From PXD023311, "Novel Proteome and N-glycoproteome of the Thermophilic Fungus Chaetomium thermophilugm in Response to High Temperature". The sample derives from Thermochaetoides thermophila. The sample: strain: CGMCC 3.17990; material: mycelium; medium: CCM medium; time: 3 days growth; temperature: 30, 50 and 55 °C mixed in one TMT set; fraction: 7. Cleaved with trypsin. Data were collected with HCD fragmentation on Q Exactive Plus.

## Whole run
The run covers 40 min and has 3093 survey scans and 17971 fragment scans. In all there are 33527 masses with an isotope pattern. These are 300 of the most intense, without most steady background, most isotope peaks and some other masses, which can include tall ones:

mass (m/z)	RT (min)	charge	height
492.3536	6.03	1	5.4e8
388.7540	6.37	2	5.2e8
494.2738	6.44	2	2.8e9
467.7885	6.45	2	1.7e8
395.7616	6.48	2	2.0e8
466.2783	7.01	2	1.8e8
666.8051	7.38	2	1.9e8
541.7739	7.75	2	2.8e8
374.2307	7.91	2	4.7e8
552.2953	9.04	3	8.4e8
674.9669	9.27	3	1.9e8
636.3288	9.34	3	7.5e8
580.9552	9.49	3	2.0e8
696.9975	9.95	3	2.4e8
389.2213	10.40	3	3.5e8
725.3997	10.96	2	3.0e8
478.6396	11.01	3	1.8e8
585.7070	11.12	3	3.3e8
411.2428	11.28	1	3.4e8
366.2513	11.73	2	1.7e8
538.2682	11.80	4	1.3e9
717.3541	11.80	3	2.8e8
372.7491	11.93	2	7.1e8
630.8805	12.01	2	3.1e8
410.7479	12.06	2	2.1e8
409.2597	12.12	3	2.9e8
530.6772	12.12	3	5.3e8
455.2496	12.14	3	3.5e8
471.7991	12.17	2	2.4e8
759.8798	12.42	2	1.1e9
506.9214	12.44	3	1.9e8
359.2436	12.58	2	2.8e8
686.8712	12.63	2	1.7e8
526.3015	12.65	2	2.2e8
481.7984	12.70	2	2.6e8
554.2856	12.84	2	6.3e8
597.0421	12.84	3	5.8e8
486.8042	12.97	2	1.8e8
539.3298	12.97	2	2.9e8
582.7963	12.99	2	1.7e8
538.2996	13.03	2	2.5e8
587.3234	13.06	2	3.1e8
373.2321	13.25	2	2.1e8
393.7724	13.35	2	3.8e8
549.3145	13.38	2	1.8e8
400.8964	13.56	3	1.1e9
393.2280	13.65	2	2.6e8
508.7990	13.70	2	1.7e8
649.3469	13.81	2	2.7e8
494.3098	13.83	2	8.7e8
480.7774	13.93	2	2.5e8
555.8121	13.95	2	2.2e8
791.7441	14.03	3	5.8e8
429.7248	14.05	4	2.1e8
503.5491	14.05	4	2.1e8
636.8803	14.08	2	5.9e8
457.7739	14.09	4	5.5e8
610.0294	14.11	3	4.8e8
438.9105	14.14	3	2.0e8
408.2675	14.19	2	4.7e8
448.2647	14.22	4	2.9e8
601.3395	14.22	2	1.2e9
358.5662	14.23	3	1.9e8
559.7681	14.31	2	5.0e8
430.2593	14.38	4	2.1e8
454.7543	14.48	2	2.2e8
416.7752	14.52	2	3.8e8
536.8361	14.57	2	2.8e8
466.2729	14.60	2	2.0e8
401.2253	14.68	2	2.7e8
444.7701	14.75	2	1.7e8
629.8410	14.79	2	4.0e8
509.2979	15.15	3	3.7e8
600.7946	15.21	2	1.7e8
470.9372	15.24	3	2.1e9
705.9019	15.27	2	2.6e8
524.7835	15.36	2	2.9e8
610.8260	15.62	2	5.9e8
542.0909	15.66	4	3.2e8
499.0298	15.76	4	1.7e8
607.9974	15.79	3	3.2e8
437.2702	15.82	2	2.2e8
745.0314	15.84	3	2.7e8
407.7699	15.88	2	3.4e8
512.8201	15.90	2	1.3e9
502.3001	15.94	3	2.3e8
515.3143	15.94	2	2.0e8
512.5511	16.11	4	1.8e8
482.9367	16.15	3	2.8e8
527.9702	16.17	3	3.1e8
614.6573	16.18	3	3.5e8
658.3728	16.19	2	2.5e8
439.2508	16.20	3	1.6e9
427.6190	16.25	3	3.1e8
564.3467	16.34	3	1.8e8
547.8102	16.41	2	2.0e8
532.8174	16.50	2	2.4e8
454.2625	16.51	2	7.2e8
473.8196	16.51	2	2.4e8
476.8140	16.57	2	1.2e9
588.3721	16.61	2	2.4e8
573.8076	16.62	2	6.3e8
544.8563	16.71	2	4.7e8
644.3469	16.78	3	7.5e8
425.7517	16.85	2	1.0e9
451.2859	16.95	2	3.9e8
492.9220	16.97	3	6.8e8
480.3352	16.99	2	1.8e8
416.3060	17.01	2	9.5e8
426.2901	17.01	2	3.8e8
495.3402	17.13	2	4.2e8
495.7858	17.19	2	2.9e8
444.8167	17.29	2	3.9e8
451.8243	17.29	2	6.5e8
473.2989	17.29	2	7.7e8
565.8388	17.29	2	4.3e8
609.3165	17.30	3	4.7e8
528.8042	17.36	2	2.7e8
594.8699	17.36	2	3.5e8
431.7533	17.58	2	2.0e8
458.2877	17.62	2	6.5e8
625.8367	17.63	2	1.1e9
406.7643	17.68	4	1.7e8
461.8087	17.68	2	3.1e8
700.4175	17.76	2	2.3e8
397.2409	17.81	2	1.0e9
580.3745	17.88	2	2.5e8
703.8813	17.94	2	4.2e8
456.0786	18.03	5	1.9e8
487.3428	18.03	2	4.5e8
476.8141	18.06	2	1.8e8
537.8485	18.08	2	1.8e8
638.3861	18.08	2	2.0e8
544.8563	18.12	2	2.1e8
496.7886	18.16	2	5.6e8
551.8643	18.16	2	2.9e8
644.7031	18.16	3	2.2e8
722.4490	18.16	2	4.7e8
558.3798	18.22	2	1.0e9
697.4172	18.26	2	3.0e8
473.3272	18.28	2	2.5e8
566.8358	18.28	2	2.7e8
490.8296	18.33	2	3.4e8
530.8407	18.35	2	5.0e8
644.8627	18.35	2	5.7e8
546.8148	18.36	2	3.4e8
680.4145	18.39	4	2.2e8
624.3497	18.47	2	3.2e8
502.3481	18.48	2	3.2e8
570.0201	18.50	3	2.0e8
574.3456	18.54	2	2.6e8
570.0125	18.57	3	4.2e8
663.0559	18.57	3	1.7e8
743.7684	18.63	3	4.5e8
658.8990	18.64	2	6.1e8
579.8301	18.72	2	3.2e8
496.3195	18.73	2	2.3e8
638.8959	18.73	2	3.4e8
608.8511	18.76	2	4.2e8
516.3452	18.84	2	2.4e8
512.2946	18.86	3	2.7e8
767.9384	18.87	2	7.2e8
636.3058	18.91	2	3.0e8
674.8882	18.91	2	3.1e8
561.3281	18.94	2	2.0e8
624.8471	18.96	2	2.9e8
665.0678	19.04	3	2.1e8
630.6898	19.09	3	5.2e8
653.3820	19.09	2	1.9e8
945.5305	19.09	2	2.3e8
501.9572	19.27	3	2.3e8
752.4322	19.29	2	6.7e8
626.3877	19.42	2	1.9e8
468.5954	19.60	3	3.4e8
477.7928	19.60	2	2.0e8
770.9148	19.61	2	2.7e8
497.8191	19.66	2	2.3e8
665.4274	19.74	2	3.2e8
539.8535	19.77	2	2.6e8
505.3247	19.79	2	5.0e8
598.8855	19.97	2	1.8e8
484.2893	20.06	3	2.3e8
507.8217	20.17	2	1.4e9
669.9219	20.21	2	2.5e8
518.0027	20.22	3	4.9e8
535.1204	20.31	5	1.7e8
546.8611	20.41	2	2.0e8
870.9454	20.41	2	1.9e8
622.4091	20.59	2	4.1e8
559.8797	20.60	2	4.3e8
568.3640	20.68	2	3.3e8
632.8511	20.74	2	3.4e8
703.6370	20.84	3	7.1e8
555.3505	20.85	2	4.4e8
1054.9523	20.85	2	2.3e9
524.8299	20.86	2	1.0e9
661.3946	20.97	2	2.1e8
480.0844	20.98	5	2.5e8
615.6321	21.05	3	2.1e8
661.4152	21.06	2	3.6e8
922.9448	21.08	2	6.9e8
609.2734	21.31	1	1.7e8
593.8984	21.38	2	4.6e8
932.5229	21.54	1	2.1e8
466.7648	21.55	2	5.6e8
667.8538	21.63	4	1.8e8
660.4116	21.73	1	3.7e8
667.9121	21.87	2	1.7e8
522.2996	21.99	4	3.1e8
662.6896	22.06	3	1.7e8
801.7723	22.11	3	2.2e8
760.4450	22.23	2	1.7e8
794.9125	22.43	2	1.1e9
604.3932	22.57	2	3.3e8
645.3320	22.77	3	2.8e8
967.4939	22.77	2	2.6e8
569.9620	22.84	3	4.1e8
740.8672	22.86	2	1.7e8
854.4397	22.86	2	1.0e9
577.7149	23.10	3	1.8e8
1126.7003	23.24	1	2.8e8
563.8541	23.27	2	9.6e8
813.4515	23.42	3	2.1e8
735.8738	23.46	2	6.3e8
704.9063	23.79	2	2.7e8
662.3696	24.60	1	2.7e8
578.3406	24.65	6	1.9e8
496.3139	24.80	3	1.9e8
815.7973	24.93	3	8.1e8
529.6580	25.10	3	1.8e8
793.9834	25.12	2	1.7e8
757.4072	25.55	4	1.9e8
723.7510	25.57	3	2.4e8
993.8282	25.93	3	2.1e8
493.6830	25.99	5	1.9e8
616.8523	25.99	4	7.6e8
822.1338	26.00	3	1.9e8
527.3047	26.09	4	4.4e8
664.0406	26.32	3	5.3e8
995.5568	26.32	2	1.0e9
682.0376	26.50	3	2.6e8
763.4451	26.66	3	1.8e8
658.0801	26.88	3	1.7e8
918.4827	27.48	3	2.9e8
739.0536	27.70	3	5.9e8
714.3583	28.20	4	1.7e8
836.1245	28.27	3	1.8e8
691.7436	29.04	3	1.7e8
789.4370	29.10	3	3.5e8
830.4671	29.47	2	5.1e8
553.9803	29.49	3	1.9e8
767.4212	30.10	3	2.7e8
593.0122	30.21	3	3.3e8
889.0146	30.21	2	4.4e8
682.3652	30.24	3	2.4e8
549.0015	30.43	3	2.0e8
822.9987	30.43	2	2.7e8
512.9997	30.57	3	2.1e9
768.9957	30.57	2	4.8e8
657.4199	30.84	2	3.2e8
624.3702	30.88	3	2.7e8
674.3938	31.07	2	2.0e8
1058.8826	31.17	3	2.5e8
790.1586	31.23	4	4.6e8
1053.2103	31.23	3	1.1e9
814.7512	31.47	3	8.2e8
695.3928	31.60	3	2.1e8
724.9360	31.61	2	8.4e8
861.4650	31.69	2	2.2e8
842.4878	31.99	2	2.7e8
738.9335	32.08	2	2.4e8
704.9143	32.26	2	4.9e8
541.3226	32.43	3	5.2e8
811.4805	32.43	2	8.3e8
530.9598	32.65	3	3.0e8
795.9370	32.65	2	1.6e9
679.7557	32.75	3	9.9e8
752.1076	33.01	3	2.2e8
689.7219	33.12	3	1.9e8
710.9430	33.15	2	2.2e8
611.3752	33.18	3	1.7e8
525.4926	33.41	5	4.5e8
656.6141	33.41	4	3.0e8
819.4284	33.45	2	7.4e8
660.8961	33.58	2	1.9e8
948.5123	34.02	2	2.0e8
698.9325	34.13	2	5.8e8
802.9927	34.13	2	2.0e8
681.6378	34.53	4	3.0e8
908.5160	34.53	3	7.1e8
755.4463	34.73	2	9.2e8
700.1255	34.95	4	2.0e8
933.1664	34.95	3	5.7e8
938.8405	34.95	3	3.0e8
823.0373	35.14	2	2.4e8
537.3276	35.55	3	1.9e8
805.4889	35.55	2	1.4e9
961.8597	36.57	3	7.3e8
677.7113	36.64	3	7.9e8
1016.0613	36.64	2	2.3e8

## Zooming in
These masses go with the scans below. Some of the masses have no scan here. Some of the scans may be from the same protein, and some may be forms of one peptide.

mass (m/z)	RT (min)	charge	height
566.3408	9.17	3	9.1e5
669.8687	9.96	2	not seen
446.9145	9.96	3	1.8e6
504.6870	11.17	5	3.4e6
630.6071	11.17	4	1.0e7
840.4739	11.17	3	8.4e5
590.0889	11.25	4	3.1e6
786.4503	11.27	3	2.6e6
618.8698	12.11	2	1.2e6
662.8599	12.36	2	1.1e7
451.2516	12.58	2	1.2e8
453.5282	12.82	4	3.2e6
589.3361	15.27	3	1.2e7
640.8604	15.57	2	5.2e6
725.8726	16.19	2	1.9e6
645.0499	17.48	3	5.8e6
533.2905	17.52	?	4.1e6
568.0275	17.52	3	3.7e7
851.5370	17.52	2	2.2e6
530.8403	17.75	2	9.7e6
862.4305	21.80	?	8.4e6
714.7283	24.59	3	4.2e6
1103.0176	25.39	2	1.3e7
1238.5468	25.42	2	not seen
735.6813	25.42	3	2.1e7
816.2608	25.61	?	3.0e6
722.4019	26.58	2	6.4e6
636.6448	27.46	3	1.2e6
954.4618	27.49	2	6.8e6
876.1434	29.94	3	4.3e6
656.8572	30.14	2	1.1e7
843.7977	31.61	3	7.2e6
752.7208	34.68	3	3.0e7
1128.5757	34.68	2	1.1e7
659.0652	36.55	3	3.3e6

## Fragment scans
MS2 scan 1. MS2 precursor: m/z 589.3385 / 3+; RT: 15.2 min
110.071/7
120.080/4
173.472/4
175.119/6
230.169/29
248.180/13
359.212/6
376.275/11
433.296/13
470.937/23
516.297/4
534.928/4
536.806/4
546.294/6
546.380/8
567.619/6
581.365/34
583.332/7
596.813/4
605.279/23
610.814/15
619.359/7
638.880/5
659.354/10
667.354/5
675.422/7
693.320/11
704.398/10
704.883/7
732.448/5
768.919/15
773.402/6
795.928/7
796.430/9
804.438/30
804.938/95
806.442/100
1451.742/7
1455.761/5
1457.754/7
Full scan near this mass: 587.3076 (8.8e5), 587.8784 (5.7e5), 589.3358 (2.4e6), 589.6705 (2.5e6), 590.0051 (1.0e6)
Identified fragments: 230.169 [cleaved tag], 359.212 [b1+], 376.275 [y1+], 433.296 [y2+], 546.294 [b5++], 546.380 [y3+], 581.365 [y6++], 583.332 [precursor-H2O+++], 605.279 [b3+], 610.814 [b6++], 638.880 [y7++], 667.354 [b7++], 675.422 [y4+], 704.398 [y8++]
Proposed peptide: (+229.16)-EMDK(+229.16)EEIGK(+229.16), probability 99%
From: NADH:flavin oxidoreductase/NADH oxidase N-terminal domain-containing protein (CTHT_0052870, G0SDS9, Chaetomium thermophilum)

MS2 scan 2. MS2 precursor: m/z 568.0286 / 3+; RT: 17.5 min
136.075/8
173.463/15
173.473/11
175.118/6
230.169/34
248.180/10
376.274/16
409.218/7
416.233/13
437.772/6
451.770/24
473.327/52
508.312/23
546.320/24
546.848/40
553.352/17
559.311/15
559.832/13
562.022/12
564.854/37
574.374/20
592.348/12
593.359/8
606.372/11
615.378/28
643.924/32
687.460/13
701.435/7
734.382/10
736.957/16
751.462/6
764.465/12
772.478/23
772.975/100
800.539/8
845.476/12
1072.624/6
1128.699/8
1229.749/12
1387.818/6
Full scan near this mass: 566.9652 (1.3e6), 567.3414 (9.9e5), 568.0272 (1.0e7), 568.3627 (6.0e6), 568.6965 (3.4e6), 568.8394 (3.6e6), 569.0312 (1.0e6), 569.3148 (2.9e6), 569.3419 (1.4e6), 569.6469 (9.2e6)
Identified fragments: 230.169 [cleaved tag], 376.274 [y1+], 416.233 [b2+], 451.770 [b4++], 473.327 [y2+], 508.312 [b5++], 562.022 [precursor-H2O+++], 564.854 [b6++], 574.374 [y3+], 606.372 [b7-H2O++], 615.378 [b7++], 643.924 [y7++], 687.460 [y4+], 701.435 [y8++], 800.539 [y5+], 1128.699 [b6+], 1229.749 [b7+]
Proposed peptide: (+229.16)-ADK(+229.16)ELLTPK(+229.16), probability 99%
From: 3-hydroxyacyl-CoA dehydrogenase-like protein (CTHT_0034930, G0S6H4, Chaetomium thermophilum)

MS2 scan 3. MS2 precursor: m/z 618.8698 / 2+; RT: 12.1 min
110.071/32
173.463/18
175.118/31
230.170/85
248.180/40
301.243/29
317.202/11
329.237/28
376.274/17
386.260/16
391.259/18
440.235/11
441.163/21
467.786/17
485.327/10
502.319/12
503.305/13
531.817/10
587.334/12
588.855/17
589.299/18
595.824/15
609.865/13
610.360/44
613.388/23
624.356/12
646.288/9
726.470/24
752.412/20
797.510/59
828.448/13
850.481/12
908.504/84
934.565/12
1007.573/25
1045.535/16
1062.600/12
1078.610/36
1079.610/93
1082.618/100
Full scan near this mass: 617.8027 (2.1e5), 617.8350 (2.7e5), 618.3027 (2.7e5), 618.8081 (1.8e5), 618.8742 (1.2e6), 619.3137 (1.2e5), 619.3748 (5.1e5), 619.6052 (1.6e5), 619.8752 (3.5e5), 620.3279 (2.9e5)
Identified fragments: 110.071 [immonium H], 175.118 [y1+], 230.170 [cleaved tag], 301.243 [a1+], 329.237 [b1+], 386.260 [b2+], 440.235 [y4+], 467.786 [b7++], 485.327 [b3+], 503.305 [b8++], 531.817 [b9++], 609.865 [precursor-H2O++], 610.360 [precursor-NH3++], 613.388 [b4+], 624.356 [y6+], 726.470 [b5+], 752.412 [y7+], 797.510 [b6+], 908.504 [y9+], 934.565 [b7+]
Proposed peptide: (+229.16)-VGVQLAHAGR, probability 99%
From: NADH:flavin oxidoreductase/NADH oxidase N-terminal domain-containing protein (CTHT_0052870, G0SDS9, Chaetomium thermophilum)

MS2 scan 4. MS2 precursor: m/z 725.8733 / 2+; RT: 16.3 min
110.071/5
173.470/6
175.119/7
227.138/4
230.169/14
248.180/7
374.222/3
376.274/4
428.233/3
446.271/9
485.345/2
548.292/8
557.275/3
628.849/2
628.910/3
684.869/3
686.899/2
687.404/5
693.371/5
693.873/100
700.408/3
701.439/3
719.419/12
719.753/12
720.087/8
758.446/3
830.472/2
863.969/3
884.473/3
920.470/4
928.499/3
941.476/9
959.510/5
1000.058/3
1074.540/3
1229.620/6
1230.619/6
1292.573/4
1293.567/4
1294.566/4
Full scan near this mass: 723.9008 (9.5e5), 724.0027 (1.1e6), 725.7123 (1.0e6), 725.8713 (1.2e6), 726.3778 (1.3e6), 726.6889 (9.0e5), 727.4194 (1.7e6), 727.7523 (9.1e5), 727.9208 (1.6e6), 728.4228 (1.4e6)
Identified fragments: 175.119 [y1+], 230.169 [cleaved tag], 428.233 [b2-CH4SO+], 446.271 [y4+], 557.275 [b3-CH4SO+], 693.873 [precursor-CH4SO++], 830.472 [y8+], 941.476 [b7-CH4SO+], 959.510 [y9+], 1074.540 [y10+]
Proposed peptide: (+229.16)-M(+15.99)DEVGLDTVAR, probability 90%
From: 3-hydroxyacyl-CoA dehydrogenase-like protein (CTHT_0034930, G0S6H4, Chaetomium thermophilum)

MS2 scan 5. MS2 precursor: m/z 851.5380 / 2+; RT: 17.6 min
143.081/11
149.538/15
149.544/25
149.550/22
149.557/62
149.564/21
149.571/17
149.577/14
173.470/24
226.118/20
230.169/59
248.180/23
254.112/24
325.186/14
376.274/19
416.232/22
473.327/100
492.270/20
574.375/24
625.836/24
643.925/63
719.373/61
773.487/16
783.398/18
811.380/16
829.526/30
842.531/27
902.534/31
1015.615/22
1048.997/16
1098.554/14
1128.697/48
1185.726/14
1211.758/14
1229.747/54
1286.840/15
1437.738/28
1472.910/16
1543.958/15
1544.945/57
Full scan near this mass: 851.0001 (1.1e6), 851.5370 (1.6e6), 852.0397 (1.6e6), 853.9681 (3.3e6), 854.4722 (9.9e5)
Same neutral mass as scan 2, in a different charge state and at about the same time. Shared peaks include that scan's b2+, b6+, b7+, y1+, y2+, y3+ and y7++.
Identified fragments: 230.169 [cleaved tag], 376.274 [y1+], 416.232 [b2+], 473.327 [y2+], 574.375 [y3+], 643.925 [y7++], 773.487 [b3+], 842.531 [precursor-H2O++], 902.534 [b4+], 1015.615 [b5+], 1128.697 [b6+], 1229.747 [b7+], 1286.840 [y7+]
Proposed peptide: (+229.16)-ADK(+229.16)ELLTPK(+229.16), probability 99%
From: 3-hydroxyacyl-CoA dehydrogenase-like protein (CTHT_0034930, G0S6H4, Chaetomium thermophilum)

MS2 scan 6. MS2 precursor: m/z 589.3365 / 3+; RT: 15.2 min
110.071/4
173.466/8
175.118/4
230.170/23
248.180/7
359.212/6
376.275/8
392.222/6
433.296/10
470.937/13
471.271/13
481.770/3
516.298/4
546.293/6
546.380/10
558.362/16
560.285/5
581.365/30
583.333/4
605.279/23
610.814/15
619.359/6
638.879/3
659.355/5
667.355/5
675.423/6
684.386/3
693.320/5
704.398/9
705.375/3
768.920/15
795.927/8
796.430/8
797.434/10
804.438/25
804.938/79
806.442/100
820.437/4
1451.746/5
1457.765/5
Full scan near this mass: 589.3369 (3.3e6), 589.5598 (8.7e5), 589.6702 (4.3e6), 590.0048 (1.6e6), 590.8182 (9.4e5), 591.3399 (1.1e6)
The same precursor as scan 1 and at about the same time. Shared peaks include scan 1's b7++, y1+, y2+, y3+, y4+, y6++, y7++ and y8++.
Identified fragments: 230.170 [cleaved tag], 359.212 [b1+], 376.275 [y1+], 433.296 [y2+], 481.770 [b4++], 546.293 [b5++], 546.380 [y3+], 581.365 [y6++], 583.333 [precursor-H2O+++], 605.279 [b3+], 610.814 [b6++], 638.879 [y7++], 667.355 [b7++], 675.423 [y4+], 704.398 [y8++]
Proposed peptide: (+229.16)-EMDK(+229.16)EEIGK(+229.16), probability 99%
From: NADH:flavin oxidoreductase/NADH oxidase N-terminal domain-containing protein (CTHT_0052870, G0SDS9, Chaetomium thermophilum)

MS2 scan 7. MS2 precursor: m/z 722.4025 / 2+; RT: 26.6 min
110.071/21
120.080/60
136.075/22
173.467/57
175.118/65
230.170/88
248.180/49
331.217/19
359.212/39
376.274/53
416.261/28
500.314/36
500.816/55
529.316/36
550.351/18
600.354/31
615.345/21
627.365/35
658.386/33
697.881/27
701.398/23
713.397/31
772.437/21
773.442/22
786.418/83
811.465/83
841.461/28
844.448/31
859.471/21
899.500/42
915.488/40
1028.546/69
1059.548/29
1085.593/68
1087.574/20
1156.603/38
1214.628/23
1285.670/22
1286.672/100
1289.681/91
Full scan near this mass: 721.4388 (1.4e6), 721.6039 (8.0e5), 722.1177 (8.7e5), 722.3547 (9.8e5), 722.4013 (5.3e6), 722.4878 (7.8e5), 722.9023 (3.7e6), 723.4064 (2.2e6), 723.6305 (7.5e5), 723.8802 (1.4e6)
Identified fragments: no ion series assigned
Proposed peptide: not identified

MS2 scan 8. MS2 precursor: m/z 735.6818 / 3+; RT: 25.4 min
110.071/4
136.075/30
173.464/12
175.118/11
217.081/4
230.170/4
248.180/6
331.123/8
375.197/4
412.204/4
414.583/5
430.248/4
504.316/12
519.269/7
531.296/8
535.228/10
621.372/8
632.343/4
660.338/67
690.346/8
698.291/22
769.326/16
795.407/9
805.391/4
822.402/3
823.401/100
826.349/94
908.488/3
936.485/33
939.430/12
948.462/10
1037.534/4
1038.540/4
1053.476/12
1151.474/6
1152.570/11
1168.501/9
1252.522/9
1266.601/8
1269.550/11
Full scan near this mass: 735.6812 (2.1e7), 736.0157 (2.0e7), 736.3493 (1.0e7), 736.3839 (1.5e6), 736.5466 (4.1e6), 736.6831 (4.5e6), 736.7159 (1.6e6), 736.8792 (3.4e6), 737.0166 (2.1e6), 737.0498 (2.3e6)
Identified fragments: 136.075 [immonium Y], 175.118 [y1+], 217.081 [internal TD], 230.170 [cleaved tag], 331.123 [internal TDN], 375.197 [y3+], 430.248 [b2+], 531.296 [b3+], 535.228 [y4+], 632.343 [a4+], 660.338 [b4+], 698.291 [y5+], 769.326 [y6+], 795.407 [a5+], 805.391 [b5-H2O+], 823.401 [b5+], 826.349 [y7+], 908.488 [a6+], 936.485 [b6+], 939.430 [y8+], 1037.534 [b7+], 1038.540 [b7+ isotope], 1053.476 [y9+], 1151.474 [y10-NH3+], 1168.501 [y10+], 1252.522 [y11-NH3+], 1266.601 [b9+], 1269.550 [y11+]
Proposed peptide: (+229.16)-EATEYITDNLGAYC(+57.02)AER, probability 99%
From: 3-hydroxyacyl-CoA dehydrogenase-like protein (CTHT_0034930, G0S6H4, Chaetomium thermophilum)

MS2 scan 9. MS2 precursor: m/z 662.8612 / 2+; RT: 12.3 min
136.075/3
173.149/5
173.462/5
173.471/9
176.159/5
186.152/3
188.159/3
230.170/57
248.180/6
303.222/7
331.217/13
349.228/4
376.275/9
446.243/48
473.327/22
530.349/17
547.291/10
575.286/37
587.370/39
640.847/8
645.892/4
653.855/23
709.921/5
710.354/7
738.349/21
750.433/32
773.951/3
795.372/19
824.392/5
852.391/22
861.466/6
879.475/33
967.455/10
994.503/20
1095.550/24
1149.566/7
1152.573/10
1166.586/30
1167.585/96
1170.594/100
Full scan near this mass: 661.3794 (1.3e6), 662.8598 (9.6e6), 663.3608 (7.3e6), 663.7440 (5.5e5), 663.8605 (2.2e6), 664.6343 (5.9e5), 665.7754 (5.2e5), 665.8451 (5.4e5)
Identified fragments: 136.075 [immonium Y], 230.170 [cleaved tag], 303.222 [a1+], 331.217 [b1+], 376.275 [y1+], 446.243 [b2+], 473.327 [y2+], 530.349 [y3+], 547.291 [a3+], 575.286 [b3+], 587.370 [y4+], 653.855 [precursor-H2O++], 710.354 [a4+], 738.349 [b4+], 750.433 [y5+], 795.372 [b5+], 824.392 [a6+], 852.391 [b6+], 861.466 [y6-H2O+], 879.475 [y6+], 994.503 [y7+]
Proposed peptide: (+229.16)-TDEYGGPK(+229.16), probability 99%
From: NADH:flavin oxidoreductase/NADH oxidase N-terminal domain-containing protein (CTHT_0052870, G0SDS9, Chaetomium thermophilum)

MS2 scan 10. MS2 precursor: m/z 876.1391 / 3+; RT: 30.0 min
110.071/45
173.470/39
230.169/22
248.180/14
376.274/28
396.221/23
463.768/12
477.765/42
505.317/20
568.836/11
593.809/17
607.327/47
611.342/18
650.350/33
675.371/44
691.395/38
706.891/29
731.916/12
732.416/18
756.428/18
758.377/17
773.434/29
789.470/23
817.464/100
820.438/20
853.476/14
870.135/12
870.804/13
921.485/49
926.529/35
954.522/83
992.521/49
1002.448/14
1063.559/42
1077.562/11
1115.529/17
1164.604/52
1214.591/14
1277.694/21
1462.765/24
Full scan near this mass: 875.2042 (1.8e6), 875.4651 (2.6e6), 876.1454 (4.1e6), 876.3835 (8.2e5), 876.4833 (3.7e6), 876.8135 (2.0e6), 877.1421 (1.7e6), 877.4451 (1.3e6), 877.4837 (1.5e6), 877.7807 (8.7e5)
Identified fragments: 110.071 [immonium H], 230.169 [cleaved tag], 376.274 [y1+], 396.221 [internal PLGQ], 477.765 [b6++], 505.317 [y2+], 607.327 [b3+], 611.342 [b9++], 675.371 [b10++], 691.395 [y3+], 731.916 [b11++], 732.416 [b11++ isotope], 773.434 [b12-H2O++], 789.470 [a5+], 817.464 [b5+], 820.438 [y4+], 853.476 [b14++], 870.135 [precursor-H2O+++], 921.485 [y5+], 926.529 [a6+], 954.522 [b6+], 992.521 [y6+], 1063.559 [y7+], 1164.604 [y8+], 1277.694 [y9+], 1462.765 [y11+]
Proposed peptide: (+229.16)-TFEPLHPLGQLTAATEWEK(+229.16), probability 90%
From: Mtf2-like C-terminal domain-containing protein (CTHT_0049280, G0SB87, Chaetomium thermophilum)

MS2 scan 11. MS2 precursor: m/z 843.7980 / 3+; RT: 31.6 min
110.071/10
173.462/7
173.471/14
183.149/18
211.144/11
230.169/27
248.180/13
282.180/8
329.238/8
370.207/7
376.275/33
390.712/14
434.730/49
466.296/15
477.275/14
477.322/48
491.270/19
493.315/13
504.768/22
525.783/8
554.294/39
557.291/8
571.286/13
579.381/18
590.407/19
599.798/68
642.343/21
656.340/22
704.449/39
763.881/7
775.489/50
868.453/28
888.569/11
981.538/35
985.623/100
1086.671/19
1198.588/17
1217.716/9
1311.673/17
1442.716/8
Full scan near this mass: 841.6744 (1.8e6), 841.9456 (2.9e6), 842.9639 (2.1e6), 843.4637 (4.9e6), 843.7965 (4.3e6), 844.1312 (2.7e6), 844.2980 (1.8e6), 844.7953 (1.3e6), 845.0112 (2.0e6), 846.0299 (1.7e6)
Identified fragments: 110.071 [immonium H], 183.149 [internal PI-CO], 211.144 [internal PI], 230.169 [cleaved tag], 282.180 [internal PIA], 329.238 [b1+], 370.207 [b4++], 376.275 [y1+], 434.730 [b5++], 466.296 [b2+], 477.322 [y2+], 491.270 [b6++], 493.315 [y7++], 571.286 [b7++], 579.381 [b3+], 590.407 [y3+], 599.798 [b8++], 656.340 [b9++], 704.449 [y4+], 775.489 [y5+], 868.453 [b5+], 888.569 [y6+], 981.538 [b6+], 985.623 [y7+], 1086.671 [y8+], 1198.588 [b8+], 1217.716 [y9+], 1311.673 [b9+], 1442.716 [b10+]
Proposed peptide: (+229.16)-VHIC(+57.02)EIC(+57.02)GLMTPIANLTK(+229.16) at M+1, probability 99%
From: DNA-directed RNA polymerase subunit beta (CTHT_0045510, G0S9E0, Chaetomium thermophilum)

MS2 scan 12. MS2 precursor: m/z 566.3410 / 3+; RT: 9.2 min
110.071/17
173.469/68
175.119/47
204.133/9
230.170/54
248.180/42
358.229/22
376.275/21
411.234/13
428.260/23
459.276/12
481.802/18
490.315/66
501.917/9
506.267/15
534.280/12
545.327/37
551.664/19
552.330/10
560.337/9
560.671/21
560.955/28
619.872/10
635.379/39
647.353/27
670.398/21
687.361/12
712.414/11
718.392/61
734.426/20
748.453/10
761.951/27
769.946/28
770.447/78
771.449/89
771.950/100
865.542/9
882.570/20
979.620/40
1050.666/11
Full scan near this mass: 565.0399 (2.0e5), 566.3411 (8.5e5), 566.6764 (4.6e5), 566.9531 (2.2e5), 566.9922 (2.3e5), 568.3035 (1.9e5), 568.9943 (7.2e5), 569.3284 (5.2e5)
Identified fragments: 175.119 [y1+], 230.170 [cleaved tag], 358.229 [b1+], 411.234 [y4-NH3+], 428.260 [y4+], 459.276 [b2+], 481.802 [y7-NH3++], 490.315 [y7++], 560.337 [precursor-H2O+++], 560.671 [precursor-NH3+++], 619.872 [y10++], 635.379 [b8++], 647.353 [b4+], 670.398 [y11++], 712.414 [b10++], 718.392 [b5+], 761.951 [b11++], 865.542 [y6-NH3+], 882.570 [y6+], 979.620 [y7+], 1050.666 [y8+]
Proposed peptide: (+229.16)-QTSTAPPK(+229.16)PGVR, probability 99%
From: BTB domain-containing protein (CTHT_0074370, G0SI37, Chaetomium thermophilum)

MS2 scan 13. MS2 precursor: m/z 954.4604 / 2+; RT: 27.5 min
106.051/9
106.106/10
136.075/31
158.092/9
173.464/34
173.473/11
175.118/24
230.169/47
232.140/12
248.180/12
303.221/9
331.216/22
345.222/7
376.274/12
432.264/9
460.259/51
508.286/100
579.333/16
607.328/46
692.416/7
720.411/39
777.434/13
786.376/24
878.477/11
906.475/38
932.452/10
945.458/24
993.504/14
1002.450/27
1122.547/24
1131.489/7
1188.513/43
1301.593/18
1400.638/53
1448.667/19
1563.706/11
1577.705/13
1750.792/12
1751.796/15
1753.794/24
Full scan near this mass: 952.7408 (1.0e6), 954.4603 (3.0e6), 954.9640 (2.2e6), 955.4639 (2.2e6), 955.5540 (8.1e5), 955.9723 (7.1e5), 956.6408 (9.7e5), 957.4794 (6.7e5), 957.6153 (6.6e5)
Identified fragments: 136.075 [immonium Y], 158.092 [y1-NH3+], 175.118 [y1+], 230.169 [cleaved tag], 232.140 [y2+], 303.221 [a1+], 331.216 [b1+], 345.222 [y3+], 432.264 [a2+], 460.259 [b2+], 508.286 [y4+], 579.333 [a3+], 607.328 [b3+], 692.416 [a4+], 720.411 [b4+], 777.434 [b5+], 786.376 [y6+], 878.477 [a6+], 906.475 [b6+], 945.458 [precursor-H2O++], 993.504 [b7+], 1002.450 [y8+], 1122.547 [b8+], 1131.489 [y9+], 1188.513 [y10+], 1301.593 [y11+], 1400.638 [b10+], 1448.667 [y12+], 1563.706 [b11+], 1577.705 [y13+]
Proposed peptide: (+229.16)-TEFLGESEYDYLGR, probability 99%
From: Uncharacterized protein (CTHT_0017830, G0S2N1, Chaetomium thermophilum)

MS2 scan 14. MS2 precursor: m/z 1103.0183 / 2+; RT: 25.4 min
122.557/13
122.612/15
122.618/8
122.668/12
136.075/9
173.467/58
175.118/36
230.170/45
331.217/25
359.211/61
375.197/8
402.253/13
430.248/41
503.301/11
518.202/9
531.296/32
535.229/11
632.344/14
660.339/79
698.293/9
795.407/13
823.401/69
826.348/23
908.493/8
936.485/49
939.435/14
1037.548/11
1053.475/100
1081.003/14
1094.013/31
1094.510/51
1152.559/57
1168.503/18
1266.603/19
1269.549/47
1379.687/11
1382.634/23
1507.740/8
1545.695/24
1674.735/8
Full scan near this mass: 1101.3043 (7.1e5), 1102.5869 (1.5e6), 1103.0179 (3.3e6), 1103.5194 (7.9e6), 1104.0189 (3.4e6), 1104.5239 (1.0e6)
Same neutral mass as scan 8, at another charge and at about the same time. Recurring here: scan 8's y3+, y4+, y5+, y7+, y8+, y9+, y10+ and y11+.
Identified fragments: 136.075 [immonium Y], 175.118 [y1+], 230.170 [cleaved tag], 331.217 [a1+], 359.211 [b1+], 375.197 [y3+], 402.253 [a2+], 430.248 [b2+], 503.301 [a3+], 518.202 [y4-NH3+], 531.296 [b3+], 535.229 [y4+], 632.344 [a4+], 660.339 [b4+], 698.293 [y5+], 795.407 [a5+], 823.401 [b5+], 826.348 [y7+], 908.493 [a6+], 936.485 [b6+], 939.435 [y8+], 1053.475 [y9+], 1094.013 [precursor-H2O++], 1094.510 [precursor-NH3++], 1152.559 [b8+], 1168.503 [y10+], 1266.603 [b9+], 1269.549 [y11+], 1379.687 [b10+], 1382.634 [y12+], 1507.740 [b12+], 1545.695 [y13+], 1674.735 [y14+]
Proposed peptide: (+229.16)-EATEYITDNLGAYC(+57.02)AER, probability 99%
From: 3-hydroxyacyl-CoA dehydrogenase-like protein (CTHT_0034930, G0S6H4, Chaetomium thermophilum)

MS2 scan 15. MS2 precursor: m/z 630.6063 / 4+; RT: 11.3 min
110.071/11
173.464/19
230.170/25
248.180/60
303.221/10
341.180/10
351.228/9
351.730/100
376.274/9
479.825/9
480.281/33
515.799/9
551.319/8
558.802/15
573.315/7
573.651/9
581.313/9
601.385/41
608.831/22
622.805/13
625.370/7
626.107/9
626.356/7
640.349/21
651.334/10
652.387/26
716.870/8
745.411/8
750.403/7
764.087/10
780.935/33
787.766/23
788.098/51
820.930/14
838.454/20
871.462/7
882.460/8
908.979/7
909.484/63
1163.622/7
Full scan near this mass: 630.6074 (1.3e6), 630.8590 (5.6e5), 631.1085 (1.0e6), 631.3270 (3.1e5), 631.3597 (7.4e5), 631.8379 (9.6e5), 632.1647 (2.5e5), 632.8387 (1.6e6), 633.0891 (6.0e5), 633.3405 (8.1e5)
Identified fragments: 230.170 [cleaved tag], 351.730 [b2++], 376.274 [y1+], 479.825 [y5++], 480.281 [b5++], 515.799 [b6++], 551.319 [b7++], 601.385 [y4+], 608.831 [b8++], 626.107 [precursor-H2O++++], 626.356 [precursor-NH3++++], 640.349 [b12+++], 652.387 [y8++], 716.870 [b10++], 745.411 [y10++], 780.935 [y11++], 838.454 [y12++], 909.484 [y14++]
Proposed peptide: (+229.16)-K(+229.16)DAADAADSEEK(+229.16)PAGK(+229.16), probability 99%
From: Uncharacterized protein (CTHT_0021640, G0S3L0, Chaetomium thermophilum)

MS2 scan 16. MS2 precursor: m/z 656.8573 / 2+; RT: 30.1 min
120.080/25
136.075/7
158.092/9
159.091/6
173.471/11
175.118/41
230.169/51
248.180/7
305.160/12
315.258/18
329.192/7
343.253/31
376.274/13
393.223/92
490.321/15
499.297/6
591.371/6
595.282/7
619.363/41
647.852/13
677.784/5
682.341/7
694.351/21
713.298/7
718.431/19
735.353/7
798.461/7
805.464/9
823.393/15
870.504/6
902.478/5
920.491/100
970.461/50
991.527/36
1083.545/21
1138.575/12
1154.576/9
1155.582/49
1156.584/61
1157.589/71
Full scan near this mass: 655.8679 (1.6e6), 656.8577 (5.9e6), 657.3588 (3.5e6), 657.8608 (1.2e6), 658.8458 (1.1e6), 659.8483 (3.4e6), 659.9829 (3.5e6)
Identified fragments: 120.080 [immonium F], 158.092 [y1-NH3+], 175.118 [y1+], 230.169 [cleaved tag], 305.160 [y2-NH3+], 315.258 [a1+], 343.253 [b1+], 393.223 [y3+], 490.321 [b2+], 591.371 [a3+], 595.282 [y5+], 619.363 [b3+], 647.852 [precursor-H2O++], 694.351 [y6+], 718.431 [b4+], 805.464 [b5+], 823.393 [y7+], 902.478 [b6-H2O+], 920.491 [b6+], 970.461 [y8+], 991.527 [b7+]
Proposed peptide: (+229.16)-LFEVSDAFR, probability 99%
From: DNA-directed RNA polymerase subunit beta (CTHT_0045510, G0S9E0, Chaetomium thermophilum)

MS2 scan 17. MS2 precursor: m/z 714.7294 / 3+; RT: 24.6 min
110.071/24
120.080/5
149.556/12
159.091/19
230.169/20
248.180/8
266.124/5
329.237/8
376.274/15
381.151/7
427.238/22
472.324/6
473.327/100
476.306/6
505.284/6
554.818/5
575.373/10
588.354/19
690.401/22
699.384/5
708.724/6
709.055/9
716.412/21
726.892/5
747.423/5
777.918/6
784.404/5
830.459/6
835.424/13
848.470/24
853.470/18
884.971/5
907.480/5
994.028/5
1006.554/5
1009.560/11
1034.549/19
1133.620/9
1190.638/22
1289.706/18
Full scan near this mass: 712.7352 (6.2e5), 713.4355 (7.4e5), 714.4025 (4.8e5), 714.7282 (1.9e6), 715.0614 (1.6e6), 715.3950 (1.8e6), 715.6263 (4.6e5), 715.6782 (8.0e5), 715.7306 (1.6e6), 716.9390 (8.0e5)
Identified fragments: 110.071 [immonium H], 120.080 [immonium F], 159.091 [immonium W], 230.169 [cleaved tag], 266.124 [internal HQ], 329.237 [b1+], 376.274 [y1+], 381.151 [internal HQD], 427.238 [y5++], 473.327 [y2+], 476.306 [b2+], 505.284 [y7++], 554.818 [y8++], 575.373 [b3+], 588.354 [y3+], 690.401 [b4+], 699.384 [y4-NH3+], 708.724 [precursor-H2O+++], 709.055 [precursor-NH3+++], 716.412 [y4+], 726.892 [y11++], 747.423 [b5+], 777.918 [b12++], 784.404 [y12++], 830.459 [b6-H2O+], 835.424 [b13++], 848.470 [b6+], 853.470 [y5+], 907.480 [y14++], 1006.554 [a7+], 1009.560 [y7+], 1034.549 [b7+], 1133.620 [b8+], 1190.638 [b9+], 1289.706 [b10+]
Proposed peptide: (+229.16)-VFVN(+0.98)GTWVGVHQDPK(+229.16), probability 99%
From: DNA-directed RNA polymerase subunit beta (CTHT_0045510, G0S9E0, Chaetomium thermophilum)

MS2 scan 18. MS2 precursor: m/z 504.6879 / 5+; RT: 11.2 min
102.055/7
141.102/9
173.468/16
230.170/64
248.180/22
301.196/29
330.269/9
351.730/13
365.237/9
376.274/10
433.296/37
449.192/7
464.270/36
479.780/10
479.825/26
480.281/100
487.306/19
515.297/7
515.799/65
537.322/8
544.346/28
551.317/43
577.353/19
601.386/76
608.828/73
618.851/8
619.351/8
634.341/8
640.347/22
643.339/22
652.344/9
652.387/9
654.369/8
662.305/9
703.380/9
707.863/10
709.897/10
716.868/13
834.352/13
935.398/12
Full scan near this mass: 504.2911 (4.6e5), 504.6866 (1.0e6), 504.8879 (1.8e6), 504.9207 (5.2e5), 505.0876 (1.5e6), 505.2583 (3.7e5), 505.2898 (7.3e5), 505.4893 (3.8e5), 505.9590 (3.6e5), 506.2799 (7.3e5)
Same neutral mass as scan 15, at another charge and at about the same time. The peaks in common include that scan's b7++, b8++, b10++, b12+++, y1+, y4+, y5++ and y8++.
Identified fragments: 102.055 [immonium E], 230.170 [cleaved tag], 301.196 [y4++], 351.730 [b2++], 376.274 [y1+], 433.296 [y2+], 479.825 [y5++], 480.281 [b5++], 487.306 [y3-NH3+], 515.799 [b6++], 544.346 [y6++], 551.317 [b7++], 601.386 [y4+], 608.828 [b8++], 640.347 [b12+++], 643.339 [b9-H2O++], 652.344 [b9++], 652.387 [y8++], 703.380 [internal SEEK(+229.16)], 707.863 [b10-H2O++], 709.897 [y9++], 716.868 [b10++]
Proposed peptide: (+229.16)-K(+229.16)DAADAADSEEK(+229.16)PAGK(+229.16), probability 99%
From: Uncharacterized protein (CTHT_0021640, G0S3L0, Chaetomium thermophilum)

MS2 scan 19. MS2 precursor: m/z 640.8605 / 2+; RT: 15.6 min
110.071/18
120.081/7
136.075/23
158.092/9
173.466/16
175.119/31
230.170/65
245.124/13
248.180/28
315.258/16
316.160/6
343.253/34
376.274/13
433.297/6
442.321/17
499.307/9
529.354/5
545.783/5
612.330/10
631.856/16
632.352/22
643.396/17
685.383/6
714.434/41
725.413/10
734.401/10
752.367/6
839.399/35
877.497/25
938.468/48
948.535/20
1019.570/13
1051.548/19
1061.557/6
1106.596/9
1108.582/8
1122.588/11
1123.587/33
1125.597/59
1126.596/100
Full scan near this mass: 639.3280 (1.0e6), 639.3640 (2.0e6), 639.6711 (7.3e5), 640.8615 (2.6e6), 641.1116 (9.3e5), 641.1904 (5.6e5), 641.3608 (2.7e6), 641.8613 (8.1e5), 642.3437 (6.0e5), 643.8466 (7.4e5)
Identified fragments: 136.075 [immonium Y], 158.092 [y1-NH3+], 175.119 [y1+], 230.170 [cleaved tag], 245.124 [y2-NH3+], 315.258 [a1+], 316.160 [y3-NH3+], 343.253 [b1+], 442.321 [b2+], 529.354 [b3+], 631.856 [precursor-H2O++], 632.352 [precursor-NH3++], 643.396 [b4+], 714.434 [b5+], 752.367 [y7+], 839.399 [y8+], 877.497 [b6+], 938.468 [y9+], 948.535 [b7+], 1019.570 [b8+], 1106.596 [b9+]
Proposed peptide: (+229.16)-LVSNAYAASR, probability 99%
From: Senescence domain-containing protein (CTHT_0037910, G0S883, Chaetomium thermophilum)

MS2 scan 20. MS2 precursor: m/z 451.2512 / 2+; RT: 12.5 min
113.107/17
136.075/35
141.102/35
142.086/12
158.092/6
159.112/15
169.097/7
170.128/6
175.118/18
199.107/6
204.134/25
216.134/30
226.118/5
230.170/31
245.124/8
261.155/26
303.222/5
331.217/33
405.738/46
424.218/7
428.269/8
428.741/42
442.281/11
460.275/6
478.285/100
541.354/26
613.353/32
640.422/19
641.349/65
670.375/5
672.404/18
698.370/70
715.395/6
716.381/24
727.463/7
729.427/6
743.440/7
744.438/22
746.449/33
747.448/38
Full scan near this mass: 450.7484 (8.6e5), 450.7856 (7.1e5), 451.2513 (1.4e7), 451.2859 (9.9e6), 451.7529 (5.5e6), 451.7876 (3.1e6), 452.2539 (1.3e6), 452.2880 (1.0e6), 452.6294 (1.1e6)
Identified fragments: no ion series assigned
Proposed peptide: not identified

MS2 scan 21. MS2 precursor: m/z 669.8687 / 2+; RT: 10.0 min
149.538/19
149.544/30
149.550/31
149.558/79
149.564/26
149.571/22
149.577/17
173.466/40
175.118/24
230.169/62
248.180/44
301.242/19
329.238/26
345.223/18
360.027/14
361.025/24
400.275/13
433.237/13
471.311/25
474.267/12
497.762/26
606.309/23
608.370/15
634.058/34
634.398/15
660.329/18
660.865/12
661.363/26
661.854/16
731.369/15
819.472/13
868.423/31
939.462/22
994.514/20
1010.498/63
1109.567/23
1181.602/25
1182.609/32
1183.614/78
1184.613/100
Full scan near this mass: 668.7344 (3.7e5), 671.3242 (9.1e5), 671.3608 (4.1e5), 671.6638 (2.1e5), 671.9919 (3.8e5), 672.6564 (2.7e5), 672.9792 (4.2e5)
Identified fragments: 175.118 [y1+], 230.169 [cleaved tag], 301.242 [a1+], 329.238 [b1+], 345.223 [y3+], 400.275 [b2+], 433.237 [b7++], 471.311 [b3+], 474.267 [y4+], 497.762 [b8++], 608.370 [b4+], 660.329 [y6+], 660.865 [precursor-H2O++], 731.369 [y7+], 868.423 [y8+], 939.462 [y9+], 994.514 [b8+], 1010.498 [y10+]
Proposed peptide: (+229.16)-VAAHAGEELGR, probability 99%
From: GTPase-like protein (CTHT_0063960, G0SEJ4, Chaetomium thermophilum)

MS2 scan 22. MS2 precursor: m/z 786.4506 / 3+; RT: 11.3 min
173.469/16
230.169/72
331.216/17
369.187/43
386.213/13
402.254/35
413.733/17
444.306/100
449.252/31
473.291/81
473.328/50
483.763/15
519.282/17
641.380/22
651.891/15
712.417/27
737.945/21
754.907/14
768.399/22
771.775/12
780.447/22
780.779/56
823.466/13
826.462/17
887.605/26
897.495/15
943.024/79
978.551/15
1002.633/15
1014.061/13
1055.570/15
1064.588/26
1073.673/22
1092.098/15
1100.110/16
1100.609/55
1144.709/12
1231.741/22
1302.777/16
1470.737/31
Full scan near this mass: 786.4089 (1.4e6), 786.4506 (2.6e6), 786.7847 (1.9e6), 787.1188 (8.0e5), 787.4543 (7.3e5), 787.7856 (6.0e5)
Identified fragments: no ion series assigned
Proposed peptide: unknown

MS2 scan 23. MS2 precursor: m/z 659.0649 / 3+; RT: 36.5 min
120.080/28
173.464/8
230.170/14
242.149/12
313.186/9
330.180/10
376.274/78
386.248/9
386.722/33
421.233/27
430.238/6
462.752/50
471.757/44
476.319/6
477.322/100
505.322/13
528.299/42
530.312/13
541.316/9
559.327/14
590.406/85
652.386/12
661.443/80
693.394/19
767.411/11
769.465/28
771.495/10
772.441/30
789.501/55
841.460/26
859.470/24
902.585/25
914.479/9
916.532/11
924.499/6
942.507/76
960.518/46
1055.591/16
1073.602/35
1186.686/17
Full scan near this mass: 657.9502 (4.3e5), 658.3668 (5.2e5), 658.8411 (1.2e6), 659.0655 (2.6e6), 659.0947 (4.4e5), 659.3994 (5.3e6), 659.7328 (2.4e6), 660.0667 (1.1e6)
Identified fragments: 230.170 [cleaved tag], 242.149 [internal LQ], 313.186 [internal LQA], 376.274 [y1+], 386.248 [y5-H2O++], 477.322 [y2+], 530.312 [b4+], 590.406 [y3+], 661.443 [y4+], 771.495 [y5-H2O+], 772.441 [b6+], 789.501 [y5+], 841.460 [b7-H2O+], 859.470 [b7+], 902.585 [y6+], 942.507 [b8-H2O+], 960.518 [b8+], 1055.591 [b9-H2O+], 1073.602 [b9+], 1186.686 [b10+]
Proposed peptide: (+229.16)-GATAELSTLLQALTK(+229.16), probability 99%
From: Nucleolar protein 9 (CTHT_0017230, G0S2H3, Chaetomium thermophilum)

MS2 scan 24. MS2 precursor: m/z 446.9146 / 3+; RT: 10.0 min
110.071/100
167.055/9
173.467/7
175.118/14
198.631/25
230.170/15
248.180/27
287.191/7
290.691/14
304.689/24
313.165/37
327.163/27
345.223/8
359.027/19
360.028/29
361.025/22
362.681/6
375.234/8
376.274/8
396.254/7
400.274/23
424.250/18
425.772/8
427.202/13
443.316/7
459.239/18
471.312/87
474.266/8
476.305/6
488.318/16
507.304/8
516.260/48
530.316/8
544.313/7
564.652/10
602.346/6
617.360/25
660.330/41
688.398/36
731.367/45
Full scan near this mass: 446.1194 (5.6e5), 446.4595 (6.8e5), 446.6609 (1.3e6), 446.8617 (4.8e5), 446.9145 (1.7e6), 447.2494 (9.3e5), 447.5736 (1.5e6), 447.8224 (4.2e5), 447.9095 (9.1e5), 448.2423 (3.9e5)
Same neutral mass as scan 21, in a different charge state and at about the same time. The peaks in common include that scan's b2+, b3+, y1+, y3+, y4+, y6+ and y7+.
Identified fragments: 110.071 [immonium H], 175.118 [y1+], 230.170 [cleaved tag], 304.689 [b4++], 345.223 [y3+], 400.274 [b2+], 443.316 [a3+], 471.312 [b3+], 474.266 [y4+], 660.330 [y6+], 731.367 [y7+]
Proposed peptide: (+229.16)-VAAHAGEELGR, probability 99%
From: GTPase-like protein (CTHT_0063960, G0SEJ4, Chaetomium thermophilum)

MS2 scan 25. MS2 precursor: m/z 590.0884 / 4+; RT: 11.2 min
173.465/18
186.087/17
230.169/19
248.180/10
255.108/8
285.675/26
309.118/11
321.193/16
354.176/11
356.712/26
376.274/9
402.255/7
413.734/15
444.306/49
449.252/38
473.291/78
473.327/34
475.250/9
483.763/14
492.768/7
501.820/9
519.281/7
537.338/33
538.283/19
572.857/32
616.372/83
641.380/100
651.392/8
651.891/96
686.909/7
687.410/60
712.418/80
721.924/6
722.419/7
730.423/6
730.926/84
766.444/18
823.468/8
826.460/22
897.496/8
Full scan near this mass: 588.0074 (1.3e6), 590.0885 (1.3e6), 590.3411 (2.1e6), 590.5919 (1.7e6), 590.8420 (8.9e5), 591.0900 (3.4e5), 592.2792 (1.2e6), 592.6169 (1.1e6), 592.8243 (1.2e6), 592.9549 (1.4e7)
Identified fragments: 186.087 [internal AN], 230.169 [cleaved tag], 354.176 [internal PAAN], 376.274 [y1+], 402.255 [b2+], 473.291 [b3+], 473.327 [y2+], 501.820 [y4++], 537.338 [y5++], 572.857 [y6++], 616.372 [y7++], 641.380 [b5+], 651.891 [y8++], 687.410 [y9++], 712.418 [b6+], 721.924 [y10-H2O++], 722.419 [y10-NH3++], 730.926 [y10++], 766.444 [y11++], 823.468 [y12++], 826.460 [b7+], 897.496 [b8+]
Proposed peptide: (+229.16)-TAAPAANASAASAAD(+57.02)K(+229.16)PK(+229.16), probability 75%
From: Uncharacterized protein (CTHT_0021640, G0S3L0, Chaetomium thermophilum), if the peptide is right

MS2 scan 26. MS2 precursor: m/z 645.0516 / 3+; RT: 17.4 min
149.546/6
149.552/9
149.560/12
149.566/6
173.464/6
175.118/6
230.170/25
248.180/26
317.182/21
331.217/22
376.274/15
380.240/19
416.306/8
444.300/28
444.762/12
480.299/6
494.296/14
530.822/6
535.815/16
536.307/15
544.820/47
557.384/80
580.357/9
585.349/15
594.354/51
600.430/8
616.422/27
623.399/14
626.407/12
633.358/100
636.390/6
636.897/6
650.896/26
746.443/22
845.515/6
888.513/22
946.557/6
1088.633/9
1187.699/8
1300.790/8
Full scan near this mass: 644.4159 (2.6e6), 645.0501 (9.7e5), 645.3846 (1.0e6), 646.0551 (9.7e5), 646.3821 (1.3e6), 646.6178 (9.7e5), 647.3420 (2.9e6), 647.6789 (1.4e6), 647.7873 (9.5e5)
Identified fragments: 230.170 [cleaved tag], 317.182 [y3++], 376.274 [y1+], 380.240 [b3++], 444.762 [b4++], 494.296 [b5++], 535.815 [b6-H2O++], 536.307 [y2+], 544.820 [b6++], 585.349 [b7-H2O++], 594.354 [b7++], 633.358 [y3+], 650.896 [b8++], 746.443 [y4+], 845.515 [y5+], 888.513 [b4+], 946.557 [y6+], 1088.633 [b6+], 1187.699 [b7+], 1300.790 [b8+]
Proposed peptide: (+229.16)-K(+229.16)GDEVTVLPC(+57.02)K(+229.16), probability 99%
From: RING-type E3 ubiquitin transferase (CTHT_0029990, G0S8I3, Chaetomium thermophilum)

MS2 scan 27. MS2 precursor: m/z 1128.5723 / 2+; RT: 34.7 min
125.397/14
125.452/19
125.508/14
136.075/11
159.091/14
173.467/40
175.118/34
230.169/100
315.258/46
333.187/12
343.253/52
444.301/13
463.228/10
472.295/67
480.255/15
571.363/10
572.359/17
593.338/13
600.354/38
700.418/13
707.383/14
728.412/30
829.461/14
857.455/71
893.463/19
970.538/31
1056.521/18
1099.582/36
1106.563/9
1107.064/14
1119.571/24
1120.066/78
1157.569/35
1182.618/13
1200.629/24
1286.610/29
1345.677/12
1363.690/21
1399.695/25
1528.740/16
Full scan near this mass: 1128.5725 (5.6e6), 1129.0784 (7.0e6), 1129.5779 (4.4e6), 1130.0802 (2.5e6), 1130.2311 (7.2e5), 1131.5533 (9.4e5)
Identified fragments: 136.075 [immonium Y], 159.091 [immonium W], 175.118 [y1+], 230.169 [cleaved tag], 315.258 [a1+], 333.187 [y3+], 343.253 [b1+], 444.301 [a2+], 463.228 [y4-NH3+], 472.295 [b2+], 480.255 [y4+], 572.359 [a3+], 593.338 [y5+], 600.354 [b3+], 700.418 [a4+], 707.383 [y6+], 728.412 [b4+], 829.461 [a5+], 857.455 [b5+], 893.463 [y7+], 970.538 [b6+], 1056.521 [y8+], 1099.582 [b7+], 1119.571 [precursor-H2O++], 1120.066 [precursor-NH3++], 1157.569 [y9+], 1182.618 [b8-H2O+], 1200.629 [b8+], 1286.610 [y10+], 1345.677 [b9-H2O+], 1363.690 [b9+], 1399.695 [y11+], 1528.740 [y12+]
Proposed peptide: (+229.16)-IEQQEIETYWNIFSAR, probability 99%
From: Endocytosis protein 3 (CTHT_0038390, G0S8K3, Chaetomium thermophilum)

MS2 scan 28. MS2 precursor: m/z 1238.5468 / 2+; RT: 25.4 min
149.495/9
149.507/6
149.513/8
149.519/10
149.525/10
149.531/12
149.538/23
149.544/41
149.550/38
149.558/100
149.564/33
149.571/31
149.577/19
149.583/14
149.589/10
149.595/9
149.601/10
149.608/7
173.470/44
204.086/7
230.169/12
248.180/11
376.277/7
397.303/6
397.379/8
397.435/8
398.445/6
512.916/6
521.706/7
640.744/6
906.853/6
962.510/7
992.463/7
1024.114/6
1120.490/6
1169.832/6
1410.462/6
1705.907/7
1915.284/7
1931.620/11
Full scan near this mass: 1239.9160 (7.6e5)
Identified fragments: no ion series assigned
Proposed peptide: not identified

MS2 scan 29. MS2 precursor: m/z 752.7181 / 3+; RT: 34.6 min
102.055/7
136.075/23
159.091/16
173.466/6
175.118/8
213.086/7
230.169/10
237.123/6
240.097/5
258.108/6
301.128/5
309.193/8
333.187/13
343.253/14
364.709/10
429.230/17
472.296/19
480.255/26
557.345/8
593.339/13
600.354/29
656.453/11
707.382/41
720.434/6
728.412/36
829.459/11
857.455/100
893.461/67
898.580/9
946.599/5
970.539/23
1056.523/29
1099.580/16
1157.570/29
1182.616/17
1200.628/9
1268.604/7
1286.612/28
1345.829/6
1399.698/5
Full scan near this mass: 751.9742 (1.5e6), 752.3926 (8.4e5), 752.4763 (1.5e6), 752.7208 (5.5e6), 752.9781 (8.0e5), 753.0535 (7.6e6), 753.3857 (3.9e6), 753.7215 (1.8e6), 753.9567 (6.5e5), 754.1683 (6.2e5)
Same neutral mass as scan 27, at another charge and at about the same time. Recurring here: that scan's y4+, y5+, y6+, y7+, y8+, y9+, y10+ and y11+.
Identified fragments: 102.055 [immonium E], 136.075 [immonium Y], 159.091 [immonium W], 175.118 [y1+], 230.169 [cleaved tag], 240.097 [internal EQ-H2O], 258.108 [internal EQ], 301.128 [internal WN], 333.187 [y3+], 343.253 [b1+], 472.296 [b2+], 480.255 [y4+], 593.339 [y5+], 600.354 [b3+], 707.382 [y6+], 728.412 [b4+], 829.459 [a5+], 857.455 [b5+], 893.461 [y7+], 970.539 [b6+], 1056.523 [y8+], 1099.580 [b7+], 1157.570 [y9+], 1182.616 [b8-H2O+], 1200.628 [b8+], 1268.604 [y10-H2O+], 1286.612 [y10+], 1399.698 [y11+]
Proposed peptide: (+229.16)-IEQQEIETYWNIFSAR, probability 99%
From: Endocytosis protein 3 (CTHT_0038390, G0S8K3, Chaetomium thermophilum)

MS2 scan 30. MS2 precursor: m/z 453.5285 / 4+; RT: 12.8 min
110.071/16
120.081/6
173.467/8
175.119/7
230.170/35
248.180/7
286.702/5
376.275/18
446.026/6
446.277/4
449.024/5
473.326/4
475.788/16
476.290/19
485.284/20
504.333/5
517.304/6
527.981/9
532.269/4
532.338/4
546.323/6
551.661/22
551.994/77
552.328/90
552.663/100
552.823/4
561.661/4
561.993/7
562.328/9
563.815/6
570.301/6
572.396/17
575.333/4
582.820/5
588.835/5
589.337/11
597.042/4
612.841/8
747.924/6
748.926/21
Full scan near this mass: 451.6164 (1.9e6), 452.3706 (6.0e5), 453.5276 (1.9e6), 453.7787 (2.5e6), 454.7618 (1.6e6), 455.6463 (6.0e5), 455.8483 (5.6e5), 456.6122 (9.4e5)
Identified fragments: no ion series assigned
Proposed peptide: unidentified

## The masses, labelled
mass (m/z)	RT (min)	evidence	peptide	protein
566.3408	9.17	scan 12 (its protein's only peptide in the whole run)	(+229.16)-QTSTAPPK(+229.16)PGVR	BTB domain-containing protein (G0SI37) (rests on one peptide)
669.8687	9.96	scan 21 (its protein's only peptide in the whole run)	(+229.16)-VAAHAGEELGR	GTPase-like protein (G0SEJ4) (rests on one peptide)
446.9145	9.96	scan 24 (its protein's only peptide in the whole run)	(+229.16)-VAAHAGEELGR	GTPase-like protein (G0SEJ4) (rests on one peptide)
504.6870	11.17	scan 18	(+229.16)-K(+229.16)DAADAADSEEK(+229.16)PAGK(+229.16)	Uncharacterized protein (G0S3L0)
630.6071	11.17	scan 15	(+229.16)-K(+229.16)DAADAADSEEK(+229.16)PAGK(+229.16)	Uncharacterized protein (G0S3L0)
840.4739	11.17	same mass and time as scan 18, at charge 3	(+229.16)-K(+229.16)DAADAADSEEK(+229.16)PAGK(+229.16)	Uncharacterized protein (G0S3L0)
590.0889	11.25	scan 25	(+229.16)-TAAPAANASAASAAD(+57.02)K(+229.16)PK(+229.16) (uncertain)	Uncharacterized protein (G0S3L0), if the peptide is right
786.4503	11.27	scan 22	unassigned	-
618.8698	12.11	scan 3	(+229.16)-VGVQLAHAGR	NADH:flavin oxidoreductase/NADH oxidase N-terminal domain-containing protein (G0SDS9)
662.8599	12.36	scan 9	(+229.16)-TDEYGGPK(+229.16)	NADH:flavin oxidoreductase/NADH oxidase N-terminal domain-containing protein (G0SDS9)
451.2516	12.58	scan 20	unassigned	-
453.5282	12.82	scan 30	unassigned	-
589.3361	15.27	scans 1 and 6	(+229.16)-EMDK(+229.16)EEIGK(+229.16)	NADH:flavin oxidoreductase/NADH oxidase N-terminal domain-containing protein (G0SDS9)
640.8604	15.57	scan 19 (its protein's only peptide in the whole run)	(+229.16)-LVSNAYAASR	Senescence domain-containing protein (G0S883) (rests on one peptide)
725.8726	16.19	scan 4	(+229.16)-M(+15.99)DEVGLDTVAR	3-hydroxyacyl-CoA dehydrogenase-like protein (G0S6H4)
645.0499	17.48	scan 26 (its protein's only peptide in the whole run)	(+229.16)-K(+229.16)GDEVTVLPC(+57.02)K(+229.16)	RING-type E3 ubiquitin transferase (G0S8I3) (rests on one peptide)
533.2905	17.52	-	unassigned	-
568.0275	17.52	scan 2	(+229.16)-ADK(+229.16)ELLTPK(+229.16)	3-hydroxyacyl-CoA dehydrogenase-like protein (G0S6H4)
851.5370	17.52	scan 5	(+229.16)-ADK(+229.16)ELLTPK(+229.16)	3-hydroxyacyl-CoA dehydrogenase-like protein (G0S6H4)
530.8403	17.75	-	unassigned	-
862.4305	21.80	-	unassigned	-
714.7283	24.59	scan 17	(+229.16)-VFVN(+0.98)GTWVGVHQDPK(+229.16)	DNA-directed RNA polymerase subunit beta (G0S9E0)
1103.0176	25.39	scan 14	(+229.16)-EATEYITDNLGAYC(+57.02)AER	3-hydroxyacyl-CoA dehydrogenase-like protein (G0S6H4)
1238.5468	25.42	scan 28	unassigned	-
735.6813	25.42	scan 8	(+229.16)-EATEYITDNLGAYC(+57.02)AER	3-hydroxyacyl-CoA dehydrogenase-like protein (G0S6H4)
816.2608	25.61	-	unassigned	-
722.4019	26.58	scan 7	unassigned	-
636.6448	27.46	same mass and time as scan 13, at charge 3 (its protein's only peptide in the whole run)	(+229.16)-TEFLGESEYDYLGR	Uncharacterized protein (G0S2N1) (rests on one peptide)
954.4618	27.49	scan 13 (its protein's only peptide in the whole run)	(+229.16)-TEFLGESEYDYLGR	Uncharacterized protein (G0S2N1) (rests on one peptide)
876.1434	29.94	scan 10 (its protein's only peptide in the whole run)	(+229.16)-TFEPLHPLGQLTAATEWEK(+229.16)	Mtf2-like C-terminal domain-containing protein (G0SB87) (rests on one peptide)
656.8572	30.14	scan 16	(+229.16)-LFEVSDAFR	DNA-directed RNA polymerase subunit beta (G0S9E0)
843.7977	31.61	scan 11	(+229.16)-VHIC(+57.02)EIC(+57.02)GLMTPIANLTK(+229.16) at M+1	DNA-directed RNA polymerase subunit beta (G0S9E0)
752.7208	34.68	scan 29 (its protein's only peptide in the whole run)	(+229.16)-IEQQEIETYWNIFSAR	Endocytosis protein 3 (G0S8K3) (rests on one peptide)
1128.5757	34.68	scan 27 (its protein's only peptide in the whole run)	(+229.16)-IEQQEIETYWNIFSAR	Endocytosis protein 3 (G0S8K3) (rests on one peptide)
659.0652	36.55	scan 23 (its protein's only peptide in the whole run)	(+229.16)-GATAELSTLLQALTK(+229.16)	Nucleolar protein 9 (G0S2H3) (rests on one peptide)

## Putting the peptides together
- Scans 1, 3, 6 and 9: 3 peptides of NADH:flavin oxidoreductase/NADH oxidase N-terminal domain-containing protein (CTHT_0052870, G0SDS9, Chaetomium thermophilum). These scans cover residues 134-143, 189-197 and 239-246 of its 419 residues.
- Scans 2, 4, 5, 8 and 14: 3 peptides of 3-hydroxyacyl-CoA dehydrogenase-like protein (CTHT_0034930, G0S6H4, Chaetomium thermophilum). These scans cover residues 76-84, 133-149 and 342-352 of its 418 residues.
- Scans 11, 16 and 17: 3 peptides of DNA-directed RNA polymerase subunit beta (CTHT_0045510, G0S9E0, Chaetomium thermophilum). These scans cover residues 634-648 and 1211-1237 of its 1286 residues.